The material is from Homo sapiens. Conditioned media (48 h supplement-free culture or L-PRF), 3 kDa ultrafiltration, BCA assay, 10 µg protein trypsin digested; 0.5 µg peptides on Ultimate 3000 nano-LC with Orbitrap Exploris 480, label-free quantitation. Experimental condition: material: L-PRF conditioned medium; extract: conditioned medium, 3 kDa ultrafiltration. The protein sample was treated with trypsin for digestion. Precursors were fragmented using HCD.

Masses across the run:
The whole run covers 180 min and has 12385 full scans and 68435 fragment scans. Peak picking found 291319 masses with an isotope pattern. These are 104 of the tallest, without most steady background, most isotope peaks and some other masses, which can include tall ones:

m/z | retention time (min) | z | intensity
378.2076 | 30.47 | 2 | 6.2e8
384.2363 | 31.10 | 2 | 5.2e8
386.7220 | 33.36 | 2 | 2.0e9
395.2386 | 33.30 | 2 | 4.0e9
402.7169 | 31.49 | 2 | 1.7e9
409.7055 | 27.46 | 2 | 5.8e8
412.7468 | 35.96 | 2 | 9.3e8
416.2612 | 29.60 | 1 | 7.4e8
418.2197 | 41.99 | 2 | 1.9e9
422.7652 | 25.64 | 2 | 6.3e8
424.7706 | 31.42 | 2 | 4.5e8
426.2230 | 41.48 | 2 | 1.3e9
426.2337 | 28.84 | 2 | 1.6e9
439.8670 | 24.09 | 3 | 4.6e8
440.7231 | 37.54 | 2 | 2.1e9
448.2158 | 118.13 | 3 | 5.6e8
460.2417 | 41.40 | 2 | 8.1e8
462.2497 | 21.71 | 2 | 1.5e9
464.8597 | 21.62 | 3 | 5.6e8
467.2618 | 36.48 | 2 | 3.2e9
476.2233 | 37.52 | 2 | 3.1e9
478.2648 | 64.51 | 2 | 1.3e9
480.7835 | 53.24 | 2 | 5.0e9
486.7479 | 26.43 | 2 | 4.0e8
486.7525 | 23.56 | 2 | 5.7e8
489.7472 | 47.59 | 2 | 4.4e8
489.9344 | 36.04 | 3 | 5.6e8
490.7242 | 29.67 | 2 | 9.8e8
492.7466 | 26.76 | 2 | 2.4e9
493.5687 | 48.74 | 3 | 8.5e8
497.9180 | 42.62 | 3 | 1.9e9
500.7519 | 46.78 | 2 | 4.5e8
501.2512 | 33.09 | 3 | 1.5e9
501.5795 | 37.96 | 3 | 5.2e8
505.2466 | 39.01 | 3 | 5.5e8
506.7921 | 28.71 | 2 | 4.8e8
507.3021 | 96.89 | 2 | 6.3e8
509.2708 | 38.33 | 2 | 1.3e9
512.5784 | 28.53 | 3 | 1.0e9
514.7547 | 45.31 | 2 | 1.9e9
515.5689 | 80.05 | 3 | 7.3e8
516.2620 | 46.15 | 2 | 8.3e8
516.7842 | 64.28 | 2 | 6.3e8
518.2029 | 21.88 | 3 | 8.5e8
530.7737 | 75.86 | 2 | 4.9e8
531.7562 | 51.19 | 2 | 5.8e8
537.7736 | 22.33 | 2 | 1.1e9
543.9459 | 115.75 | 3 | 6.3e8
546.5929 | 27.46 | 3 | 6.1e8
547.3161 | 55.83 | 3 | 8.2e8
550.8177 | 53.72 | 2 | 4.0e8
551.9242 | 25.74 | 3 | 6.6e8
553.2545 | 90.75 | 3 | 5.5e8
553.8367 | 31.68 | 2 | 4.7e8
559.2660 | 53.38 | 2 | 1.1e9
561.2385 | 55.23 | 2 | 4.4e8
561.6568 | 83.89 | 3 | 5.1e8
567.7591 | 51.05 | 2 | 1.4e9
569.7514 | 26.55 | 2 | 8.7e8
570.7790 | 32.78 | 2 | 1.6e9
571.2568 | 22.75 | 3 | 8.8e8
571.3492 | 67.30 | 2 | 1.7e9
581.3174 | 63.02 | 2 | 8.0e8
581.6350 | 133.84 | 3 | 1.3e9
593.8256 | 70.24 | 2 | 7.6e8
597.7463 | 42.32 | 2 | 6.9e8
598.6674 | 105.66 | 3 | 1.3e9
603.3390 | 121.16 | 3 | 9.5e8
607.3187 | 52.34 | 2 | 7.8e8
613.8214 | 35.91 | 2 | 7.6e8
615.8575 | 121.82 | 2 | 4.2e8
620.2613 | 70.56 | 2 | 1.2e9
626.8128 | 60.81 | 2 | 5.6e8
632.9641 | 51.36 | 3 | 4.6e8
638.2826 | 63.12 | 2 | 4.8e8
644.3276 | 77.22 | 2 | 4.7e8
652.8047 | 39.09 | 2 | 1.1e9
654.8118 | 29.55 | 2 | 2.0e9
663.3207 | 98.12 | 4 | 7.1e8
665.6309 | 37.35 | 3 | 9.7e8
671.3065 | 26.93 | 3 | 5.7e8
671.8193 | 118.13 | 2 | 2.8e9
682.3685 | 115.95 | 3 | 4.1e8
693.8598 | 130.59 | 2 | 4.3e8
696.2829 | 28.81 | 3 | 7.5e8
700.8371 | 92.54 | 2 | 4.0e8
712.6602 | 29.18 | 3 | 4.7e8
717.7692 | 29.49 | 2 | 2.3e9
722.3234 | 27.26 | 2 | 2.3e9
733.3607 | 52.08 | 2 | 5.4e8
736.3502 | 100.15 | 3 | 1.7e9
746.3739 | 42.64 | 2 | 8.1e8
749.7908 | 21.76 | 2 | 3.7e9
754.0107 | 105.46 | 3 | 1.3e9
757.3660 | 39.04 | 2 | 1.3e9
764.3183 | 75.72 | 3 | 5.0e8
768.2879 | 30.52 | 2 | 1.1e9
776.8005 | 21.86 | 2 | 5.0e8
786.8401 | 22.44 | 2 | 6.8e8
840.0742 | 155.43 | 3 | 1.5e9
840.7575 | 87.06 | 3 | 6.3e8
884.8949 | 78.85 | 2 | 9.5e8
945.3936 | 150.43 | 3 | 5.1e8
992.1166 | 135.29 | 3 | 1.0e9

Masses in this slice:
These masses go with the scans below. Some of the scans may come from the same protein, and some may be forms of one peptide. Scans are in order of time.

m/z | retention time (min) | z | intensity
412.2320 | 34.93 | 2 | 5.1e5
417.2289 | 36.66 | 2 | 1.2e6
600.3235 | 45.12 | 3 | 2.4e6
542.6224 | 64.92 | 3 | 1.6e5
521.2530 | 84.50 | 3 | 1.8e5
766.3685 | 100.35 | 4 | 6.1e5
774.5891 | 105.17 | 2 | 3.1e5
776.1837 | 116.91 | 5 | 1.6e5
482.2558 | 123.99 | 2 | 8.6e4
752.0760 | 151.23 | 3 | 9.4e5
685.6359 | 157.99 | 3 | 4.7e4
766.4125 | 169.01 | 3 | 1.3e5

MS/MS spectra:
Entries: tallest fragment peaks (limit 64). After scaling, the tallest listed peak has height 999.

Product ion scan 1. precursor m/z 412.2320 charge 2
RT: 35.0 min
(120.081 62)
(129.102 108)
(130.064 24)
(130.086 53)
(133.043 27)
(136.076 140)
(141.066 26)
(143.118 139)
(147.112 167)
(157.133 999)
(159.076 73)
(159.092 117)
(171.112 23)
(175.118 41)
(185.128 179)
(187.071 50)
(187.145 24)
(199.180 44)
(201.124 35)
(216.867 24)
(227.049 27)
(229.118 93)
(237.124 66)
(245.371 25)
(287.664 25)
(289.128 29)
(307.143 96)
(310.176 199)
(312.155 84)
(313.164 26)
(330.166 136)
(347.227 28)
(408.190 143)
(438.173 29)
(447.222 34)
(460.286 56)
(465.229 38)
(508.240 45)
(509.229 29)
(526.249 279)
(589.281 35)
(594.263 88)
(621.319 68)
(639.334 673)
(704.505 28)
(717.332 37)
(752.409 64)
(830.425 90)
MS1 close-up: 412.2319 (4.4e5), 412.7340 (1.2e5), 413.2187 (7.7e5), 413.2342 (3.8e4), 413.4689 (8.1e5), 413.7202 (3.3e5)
What each peak is: 147.112 [y1], 310.176 [y2], 526.249 [y4], 639.334 [y5], 752.409 [y6], 185.128 [b2], 129.102 [y1-H2O], 130.086 [y1-NH3], 508.240 [y4-H2O], 509.229 [y4-NH3], 621.319 [y5-H2O], 157.133 [a2], 201.124 [internal ID-CO], 229.118 [internal ID], 312.155 [internal IDT-H2O], 330.166 [internal IDT], 136.076 [imm Y]
Putative peptide: AIIDTYK, probability 99%
From: Platelet glycoprotein 4 (CD36, P16671)

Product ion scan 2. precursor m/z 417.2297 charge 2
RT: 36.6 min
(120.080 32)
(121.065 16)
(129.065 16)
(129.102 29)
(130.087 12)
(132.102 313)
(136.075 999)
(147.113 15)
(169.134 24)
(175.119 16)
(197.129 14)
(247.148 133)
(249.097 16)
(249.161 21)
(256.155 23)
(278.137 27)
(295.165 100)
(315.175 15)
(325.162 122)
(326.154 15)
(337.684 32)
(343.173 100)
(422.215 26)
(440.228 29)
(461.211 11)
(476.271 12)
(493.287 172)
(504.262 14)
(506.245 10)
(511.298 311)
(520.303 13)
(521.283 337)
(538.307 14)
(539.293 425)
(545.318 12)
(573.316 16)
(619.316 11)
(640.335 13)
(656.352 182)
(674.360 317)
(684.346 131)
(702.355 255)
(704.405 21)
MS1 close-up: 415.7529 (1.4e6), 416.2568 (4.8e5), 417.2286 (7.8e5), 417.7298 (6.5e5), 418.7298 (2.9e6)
What each peak is: 132.102 [y1], 295.165 [y2], 704.405 [y6], 343.173 [b3], 440.228 [b4], 539.293 [b5], 702.355 [b6], 325.162 [b3-H2O], 422.215 [b4-H2O], 521.283 [b5-H2O], 684.346 [b6-H2O], 315.175 [a3], 511.298 [a5], 674.360 [a6], 169.134 [internal PV-CO], 197.129 [internal PV], 136.075 [imm Y]
Putative peptide: EGRPVYI, probability 98%
From: Platelet glycoprotein 4 (CD36, P16671)

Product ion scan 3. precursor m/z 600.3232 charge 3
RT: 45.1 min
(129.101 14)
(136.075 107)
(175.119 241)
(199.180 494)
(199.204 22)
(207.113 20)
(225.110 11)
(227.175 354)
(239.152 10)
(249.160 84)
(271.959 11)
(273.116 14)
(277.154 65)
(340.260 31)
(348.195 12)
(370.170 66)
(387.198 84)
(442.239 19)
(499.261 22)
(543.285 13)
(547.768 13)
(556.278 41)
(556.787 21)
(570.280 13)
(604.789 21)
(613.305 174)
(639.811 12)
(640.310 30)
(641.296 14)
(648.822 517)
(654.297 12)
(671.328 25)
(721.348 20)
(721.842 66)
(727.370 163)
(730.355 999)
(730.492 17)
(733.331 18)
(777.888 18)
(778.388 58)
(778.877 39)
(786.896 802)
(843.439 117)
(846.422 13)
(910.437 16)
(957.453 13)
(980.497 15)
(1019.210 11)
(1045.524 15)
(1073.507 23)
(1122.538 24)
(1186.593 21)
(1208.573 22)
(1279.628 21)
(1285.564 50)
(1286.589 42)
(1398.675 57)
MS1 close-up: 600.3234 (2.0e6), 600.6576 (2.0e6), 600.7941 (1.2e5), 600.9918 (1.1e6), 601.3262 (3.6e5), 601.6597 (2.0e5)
What each peak is: none made
Putative peptide: no peptide assigned

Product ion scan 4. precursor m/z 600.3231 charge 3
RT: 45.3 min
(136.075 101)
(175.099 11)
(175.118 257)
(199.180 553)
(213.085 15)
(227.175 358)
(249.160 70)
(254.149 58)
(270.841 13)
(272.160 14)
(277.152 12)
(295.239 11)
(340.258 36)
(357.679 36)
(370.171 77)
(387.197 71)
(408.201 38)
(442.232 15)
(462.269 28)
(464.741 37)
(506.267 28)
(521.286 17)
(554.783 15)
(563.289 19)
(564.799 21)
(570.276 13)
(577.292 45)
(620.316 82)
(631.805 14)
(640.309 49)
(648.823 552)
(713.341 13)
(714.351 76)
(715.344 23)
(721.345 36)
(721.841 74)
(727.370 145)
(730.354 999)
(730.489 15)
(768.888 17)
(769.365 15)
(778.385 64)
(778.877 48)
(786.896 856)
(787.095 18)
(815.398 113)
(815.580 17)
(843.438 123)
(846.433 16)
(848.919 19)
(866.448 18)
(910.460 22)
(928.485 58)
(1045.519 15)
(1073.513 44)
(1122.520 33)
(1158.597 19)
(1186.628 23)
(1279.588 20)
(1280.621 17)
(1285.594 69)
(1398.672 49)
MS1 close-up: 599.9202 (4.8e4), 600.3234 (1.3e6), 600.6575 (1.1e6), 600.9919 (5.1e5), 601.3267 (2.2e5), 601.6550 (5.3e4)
What each peak is: none made
Putative peptide: no confident match

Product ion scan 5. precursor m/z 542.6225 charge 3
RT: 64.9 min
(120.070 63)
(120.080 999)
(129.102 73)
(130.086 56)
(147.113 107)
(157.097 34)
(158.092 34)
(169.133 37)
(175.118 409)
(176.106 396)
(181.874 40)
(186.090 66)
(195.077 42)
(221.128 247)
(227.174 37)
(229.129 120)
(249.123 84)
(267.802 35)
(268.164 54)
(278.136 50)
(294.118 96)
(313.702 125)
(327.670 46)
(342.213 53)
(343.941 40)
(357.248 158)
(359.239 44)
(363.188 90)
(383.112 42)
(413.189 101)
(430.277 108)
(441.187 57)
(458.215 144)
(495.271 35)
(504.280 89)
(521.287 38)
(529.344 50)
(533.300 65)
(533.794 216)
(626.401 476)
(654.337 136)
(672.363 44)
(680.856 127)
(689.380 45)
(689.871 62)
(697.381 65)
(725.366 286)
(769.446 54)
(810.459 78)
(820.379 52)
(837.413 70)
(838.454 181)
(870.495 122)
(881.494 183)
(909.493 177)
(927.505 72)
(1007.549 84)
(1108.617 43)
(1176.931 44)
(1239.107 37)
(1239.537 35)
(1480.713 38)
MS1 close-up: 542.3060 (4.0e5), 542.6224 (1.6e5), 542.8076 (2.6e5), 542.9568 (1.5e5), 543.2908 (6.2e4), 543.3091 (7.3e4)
What each peak is: none made
Putative peptide: no confident match

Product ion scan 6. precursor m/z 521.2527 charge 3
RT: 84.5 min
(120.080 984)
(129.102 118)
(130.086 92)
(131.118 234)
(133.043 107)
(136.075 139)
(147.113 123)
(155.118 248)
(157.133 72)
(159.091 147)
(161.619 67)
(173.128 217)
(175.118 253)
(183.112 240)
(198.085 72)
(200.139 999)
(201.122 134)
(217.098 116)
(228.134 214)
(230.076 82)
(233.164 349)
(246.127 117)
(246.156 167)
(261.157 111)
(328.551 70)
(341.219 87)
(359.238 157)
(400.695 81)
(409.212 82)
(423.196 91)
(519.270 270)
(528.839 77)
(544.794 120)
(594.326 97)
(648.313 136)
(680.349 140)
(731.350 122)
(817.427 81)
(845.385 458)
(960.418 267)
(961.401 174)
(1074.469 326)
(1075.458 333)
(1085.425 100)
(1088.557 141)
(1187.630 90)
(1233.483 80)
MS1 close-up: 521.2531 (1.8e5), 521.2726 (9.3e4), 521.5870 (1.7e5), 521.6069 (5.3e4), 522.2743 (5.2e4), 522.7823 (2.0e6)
What each peak is: 175.118 [y1], 246.156 [y2], 359.238 [y3], 519.270 [y4], 648.313 [y5], 731.350 [y6], 845.385 [y7], 423.196 [y7 2+], 960.418 [y8], 1074.469 [y9], 228.134 [b2], 341.219 [b3], 200.139 [a2], 198.085 [internal NT(-18.01)], 230.076 [internal ND], 233.164 [internal LF-CO], 261.157 [internal LF], 120.080 [imm F], 133.043 [imm C(cam)]
Putative peptide: NLLFNDNT(-18.01)EC(+57.02)LAR, probability 90%
From: Lactotransferrin (LTF, P02788)

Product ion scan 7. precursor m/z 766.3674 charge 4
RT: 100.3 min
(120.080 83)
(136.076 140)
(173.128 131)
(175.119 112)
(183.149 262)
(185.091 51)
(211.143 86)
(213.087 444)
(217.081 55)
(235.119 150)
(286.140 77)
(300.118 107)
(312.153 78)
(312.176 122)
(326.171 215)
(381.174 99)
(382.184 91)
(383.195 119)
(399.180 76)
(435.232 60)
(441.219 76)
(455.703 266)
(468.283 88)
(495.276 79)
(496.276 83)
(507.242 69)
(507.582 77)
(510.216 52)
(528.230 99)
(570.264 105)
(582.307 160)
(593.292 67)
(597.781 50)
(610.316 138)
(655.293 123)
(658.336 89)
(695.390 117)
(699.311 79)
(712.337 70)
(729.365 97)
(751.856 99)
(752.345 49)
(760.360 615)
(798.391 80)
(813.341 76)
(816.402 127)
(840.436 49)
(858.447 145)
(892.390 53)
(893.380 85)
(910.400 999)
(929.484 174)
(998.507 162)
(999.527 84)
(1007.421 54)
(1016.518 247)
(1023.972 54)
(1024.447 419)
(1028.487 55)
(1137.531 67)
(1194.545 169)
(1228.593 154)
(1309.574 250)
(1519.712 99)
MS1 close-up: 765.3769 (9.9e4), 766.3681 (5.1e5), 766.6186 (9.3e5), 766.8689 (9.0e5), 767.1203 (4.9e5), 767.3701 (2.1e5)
What each peak is: 175.119 [y1], 312.176 [y2], 441.219 [y3], 570.264 [y4], 699.311 [y5], 813.341 [y6], 910.400 [y7], 455.703 [y7 2+], 1024.447 [y8], 1137.531 [y9], 1194.545 [y10], 597.781 [y10 2+], 1309.574 [y11], 655.293 [y11 2+], 1519.712 [y13], 760.360 [y13 2+], 507.242 [y13 3+], 1023.972 [y18 2+], 435.232 [b4], 582.307 [b5], 695.390 [b6], 858.447 [b7], 929.484 [b8], 1016.518 [b9], 1228.593 [b11], 892.390 [y7-H2O], 893.380 [y7-NH3], 1007.421 [y8-NH3], 751.856 [y13-NH3 2+], 840.436 [b7-H2O], 998.507 [b9-H2O], 173.128 [a2], 183.149 [internal LP-CO], 185.091 [internal SP], 211.143 [internal LP], 213.087 [internal PD], 217.081 [internal SE], 235.119 [internal PH], 286.140 [internal IDG], 300.118 [internal SPD], 312.153 [internal PDV], 326.171 [internal PID], 382.184 [internal PHF], 383.195 [internal PIDG], 496.276 [internal PIDGL], 528.230 [internal PDVSE], 610.316 [internal PIDGLN], 658.336 [internal PHFLY], 729.365 [internal PHFLYA], 120.080 [imm F], 136.076 [imm Y]
Putative peptide: SLPHFLYASPDVSEPIDGLNPNEEEHR, probability 99%
From: Platelet glycoprotein 4 (CD36, P16671)

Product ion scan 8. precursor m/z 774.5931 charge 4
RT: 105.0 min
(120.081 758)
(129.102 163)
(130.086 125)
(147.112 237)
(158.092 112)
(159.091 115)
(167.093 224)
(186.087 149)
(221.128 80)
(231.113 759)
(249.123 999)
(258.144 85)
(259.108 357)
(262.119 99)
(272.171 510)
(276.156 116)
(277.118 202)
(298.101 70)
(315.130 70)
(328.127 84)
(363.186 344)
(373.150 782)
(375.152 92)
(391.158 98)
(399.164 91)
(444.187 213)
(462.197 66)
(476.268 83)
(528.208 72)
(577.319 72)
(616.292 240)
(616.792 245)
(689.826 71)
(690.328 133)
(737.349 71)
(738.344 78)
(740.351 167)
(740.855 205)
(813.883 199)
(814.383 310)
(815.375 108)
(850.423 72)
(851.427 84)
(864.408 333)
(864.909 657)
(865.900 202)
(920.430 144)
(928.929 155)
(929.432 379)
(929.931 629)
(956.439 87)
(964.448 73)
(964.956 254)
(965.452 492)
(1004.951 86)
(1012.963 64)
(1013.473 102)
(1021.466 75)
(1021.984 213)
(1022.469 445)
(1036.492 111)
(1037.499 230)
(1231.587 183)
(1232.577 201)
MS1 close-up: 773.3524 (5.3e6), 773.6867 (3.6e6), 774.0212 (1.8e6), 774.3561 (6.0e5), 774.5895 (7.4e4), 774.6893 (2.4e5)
What each peak is: none made
Putative peptide: no reliable match

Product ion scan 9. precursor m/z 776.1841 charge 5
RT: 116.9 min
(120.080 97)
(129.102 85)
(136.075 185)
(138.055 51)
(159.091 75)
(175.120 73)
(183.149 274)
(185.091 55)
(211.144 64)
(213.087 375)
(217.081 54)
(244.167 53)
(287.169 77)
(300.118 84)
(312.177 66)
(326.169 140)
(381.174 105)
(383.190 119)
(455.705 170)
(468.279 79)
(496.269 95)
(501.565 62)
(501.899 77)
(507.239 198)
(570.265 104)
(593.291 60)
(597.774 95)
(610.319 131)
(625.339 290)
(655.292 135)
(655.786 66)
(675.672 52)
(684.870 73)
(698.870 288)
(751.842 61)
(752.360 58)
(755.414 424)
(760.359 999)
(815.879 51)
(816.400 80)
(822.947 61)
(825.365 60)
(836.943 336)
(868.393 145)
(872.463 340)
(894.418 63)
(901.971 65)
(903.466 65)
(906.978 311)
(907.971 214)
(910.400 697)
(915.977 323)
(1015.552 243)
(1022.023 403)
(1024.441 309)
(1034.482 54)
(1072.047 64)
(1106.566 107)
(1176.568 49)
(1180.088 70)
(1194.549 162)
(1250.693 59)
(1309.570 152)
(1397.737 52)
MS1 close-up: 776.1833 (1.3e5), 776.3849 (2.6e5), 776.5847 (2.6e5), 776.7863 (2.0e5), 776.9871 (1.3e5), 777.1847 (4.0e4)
Relative to scan 7, the neutral mass is about 814.44 Da heavier. Shared peaks include scan 7's y7 2+, y8, y10, y10 2+, y11, y11 2+, y13 2+ and y13 3+.
What each peak is: 175.120 [y1], 312.177 [y2], 570.265 [y4], 910.400 [y7], 455.705 [y7 2+], 1024.441 [y8], 1194.549 [y10], 597.774 [y10 2+], 1309.570 [y11], 655.292 [y11 2+], 760.359 [y13 2+], 507.239 [y13 3+], 868.393 [y15 2+], 1015.552 [b9], 625.339 [b11 2+], 698.870 [b12 2+], 755.414 [b13 2+], 836.943 [b14 2+], 872.463 [b15 2+], 915.977 [b16 2+], 1022.023 [b18 2+], 751.842 [y13-NH3 2+], 815.879 [y14-H2O 2+], 906.978 [b16-H2O 2+], 1106.566 [b20-NH3 2+], 183.149 [internal LP-CO], 185.091 [internal SP], 211.144 [internal LP], 213.087 [internal PD], 217.081 [internal SE], 300.118 [internal SPD], 326.169 [internal PID], 383.190 [internal PIDG], 610.319 [internal PIDGLN], 120.080 [imm F], 136.075 [imm Y]
Putative peptide: EGRPVYISLPHFLYASPDVSEPIDGLNPNEEEHR, probability 99%
From: Platelet glycoprotein 4 (CD36, P16671)

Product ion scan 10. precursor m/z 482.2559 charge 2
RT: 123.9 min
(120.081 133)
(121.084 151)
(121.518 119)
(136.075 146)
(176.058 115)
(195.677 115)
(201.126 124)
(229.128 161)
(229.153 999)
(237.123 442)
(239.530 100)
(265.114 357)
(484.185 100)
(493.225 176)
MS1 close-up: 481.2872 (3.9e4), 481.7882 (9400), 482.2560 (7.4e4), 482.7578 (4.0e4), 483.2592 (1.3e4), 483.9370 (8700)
What each peak is: 229.153 [y2], 265.114 [b2], 493.225 [b4], 237.123 [a2], 136.075 [imm Y]
Putative peptide: TYLDIEPI, probability 65%
From: Platelet glycoprotein 4 (CD36, P16671), if the peptide is right

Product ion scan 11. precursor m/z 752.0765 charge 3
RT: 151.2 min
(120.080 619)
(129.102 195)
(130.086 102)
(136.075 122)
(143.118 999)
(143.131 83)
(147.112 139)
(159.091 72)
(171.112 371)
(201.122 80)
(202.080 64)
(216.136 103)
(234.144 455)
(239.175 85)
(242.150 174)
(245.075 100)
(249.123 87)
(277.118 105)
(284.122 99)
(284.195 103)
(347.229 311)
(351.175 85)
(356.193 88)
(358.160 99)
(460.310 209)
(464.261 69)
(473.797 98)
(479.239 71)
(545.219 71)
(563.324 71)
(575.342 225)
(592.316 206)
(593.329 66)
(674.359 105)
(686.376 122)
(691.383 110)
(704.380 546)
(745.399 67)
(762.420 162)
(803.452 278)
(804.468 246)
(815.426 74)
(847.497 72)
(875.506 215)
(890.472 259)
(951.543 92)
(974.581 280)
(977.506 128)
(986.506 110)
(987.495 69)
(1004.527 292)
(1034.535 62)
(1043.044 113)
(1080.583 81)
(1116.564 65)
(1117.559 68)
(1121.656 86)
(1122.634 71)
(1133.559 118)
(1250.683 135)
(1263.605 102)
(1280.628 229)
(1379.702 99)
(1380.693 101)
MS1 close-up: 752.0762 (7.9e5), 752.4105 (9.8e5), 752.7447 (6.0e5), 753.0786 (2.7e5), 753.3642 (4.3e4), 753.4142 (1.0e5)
What each peak is: 147.112 [y1], 234.144 [y2], 347.229 [y3], 460.310 [y4], 575.342 [y5], 704.380 [y6], 803.452 [y7], 890.472 [y8], 1004.527 [y9], 1133.559 [y10], 1280.628 [y11], 1379.702 [y12], 815.426 [y14 2+], 171.112 [b2], 284.195 [b3], 762.420 [b7], 875.506 [b8], 974.581 [b9], 1121.656 [b10], 1250.683 [b11], 129.102 [y1-H2O], 130.086 [y1-NH3], 216.136 [y2-H2O], 686.376 [y6-H2O], 986.506 [y9-H2O], 987.495 [y9-NH3], 1263.605 [y11-NH3], 977.506 [y17-NH3 2+], 745.399 [b7-NH3], 674.359 [b12-NH3 2+], 143.118 [a2], 201.122 [internal LS], 202.080 [internal NS], 242.150 [internal LQ], 245.075 [internal ED], 249.123 [internal FE-CO], 277.118 [internal FE], 351.175 [internal NVH], 356.193 [internal LQN], 358.160 [internal EDI], 464.261 [internal NVHL], 120.080 [imm F], 1380.693 [y12 M+1]
Putative peptide: GLLQNVHLVFENSVEDILSK, probability 99%
From: Thrombospondin-2 (THBS2, P35442)

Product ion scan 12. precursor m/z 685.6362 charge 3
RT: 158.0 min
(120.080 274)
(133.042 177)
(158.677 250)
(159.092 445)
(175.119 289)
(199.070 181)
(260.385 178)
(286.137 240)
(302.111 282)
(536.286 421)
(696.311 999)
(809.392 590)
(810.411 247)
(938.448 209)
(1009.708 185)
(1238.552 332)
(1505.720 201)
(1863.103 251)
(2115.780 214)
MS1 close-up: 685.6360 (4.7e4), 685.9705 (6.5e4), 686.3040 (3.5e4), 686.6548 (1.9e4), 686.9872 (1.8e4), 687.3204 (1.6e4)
What each peak is: 175.119 [y1], 536.286 [y4], 696.311 [y5], 809.392 [y6], 938.448 [y7], 1238.552 [y10], 286.137 [b3], 302.111 [internal WD], 120.080 [imm F], 133.042 [imm C(cam)], 159.092 [imm W]
Putative peptide: DGIWDVMGNEELC(+57.02)DFVR, probability 90%
From: Protein phosphatase 1A (PPM1A, P35813)

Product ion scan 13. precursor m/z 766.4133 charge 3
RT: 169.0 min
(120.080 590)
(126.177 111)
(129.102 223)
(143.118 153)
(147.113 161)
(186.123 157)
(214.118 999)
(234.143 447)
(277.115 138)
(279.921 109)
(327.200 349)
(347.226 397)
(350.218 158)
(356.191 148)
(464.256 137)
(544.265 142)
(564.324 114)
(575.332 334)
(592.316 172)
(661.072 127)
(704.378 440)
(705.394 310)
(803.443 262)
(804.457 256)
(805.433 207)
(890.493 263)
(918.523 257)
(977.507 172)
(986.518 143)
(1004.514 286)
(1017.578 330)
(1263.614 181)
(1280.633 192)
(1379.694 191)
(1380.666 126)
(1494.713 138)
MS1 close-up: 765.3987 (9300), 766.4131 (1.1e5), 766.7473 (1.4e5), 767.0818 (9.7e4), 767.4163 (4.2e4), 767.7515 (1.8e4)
Relative to scan 11, this peptide measures about 43.01 Da heavier. The peaks in common include that scan's y3, y5, y6, y7, y8, y9, y11 and y12. Moved by the same mass: that scan's b2 to 214.118, b3 to 327.200, b7 to 805.433, b8 to 918.523, b9 to 1017.578.
What each peak is: 147.113 [y1], 234.143 [y2], 347.226 [y3], 575.332 [y5], 704.378 [y6], 803.443 [y7], 890.493 [y8], 1004.514 [y9], 1280.633 [y11], 1379.694 [y12], 214.118 [b2], 327.200 [b3], 805.433 [b7], 918.523 [b8], 1017.578 [b9], 129.102 [y1-H2O], 986.518 [y9-H2O], 1263.614 [y11-NH3], 977.507 [y17-NH3 2+], 186.123 [a2], 277.115 [internal FE], 350.218 [internal VHL], 356.191 [internal LQN], 464.256 [internal NVHL], 120.080 [imm F]
Putative peptide: (+43.01)-GLLQNVHLVFENSVEDILSK, probability 85%
From: Thrombospondin-2 (THBS2, P35442)

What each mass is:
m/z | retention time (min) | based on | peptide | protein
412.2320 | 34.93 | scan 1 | AIIDTYK | CD36
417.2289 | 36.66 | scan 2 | EGRPVYI | CD36
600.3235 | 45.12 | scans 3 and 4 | unlabelled | -
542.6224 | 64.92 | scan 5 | unlabelled | -
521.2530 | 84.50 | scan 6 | NLLFNDNT(-18.01)EC(+57.02)LAR | LTF
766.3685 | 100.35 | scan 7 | SLPHFLYASPDVSEPIDGLNPNEEEHR | CD36
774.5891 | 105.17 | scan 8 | unlabelled | -
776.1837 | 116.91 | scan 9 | EGRPVYISLPHFLYASPDVSEPIDGLNPNEEEHR | CD36
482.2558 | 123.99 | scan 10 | TYLDIEPI (uncertain) | CD36, if the peptide is right
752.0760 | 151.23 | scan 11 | GLLQNVHLVFENSVEDILSK | THBS2
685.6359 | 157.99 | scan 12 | DGIWDVMGNEELC(+57.02)DFVR | PPM1A
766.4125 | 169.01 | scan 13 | (+43.01)-GLLQNVHLVFENSVEDILSK | THBS2

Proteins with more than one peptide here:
- Scans 1, 2, 7 and 9: 4 peptides of Platelet glycoprotein 4 (CD36, P16671). These scans cover residues 225-231 and 335-368 of its 472 residues. Scan 10 may belong here too.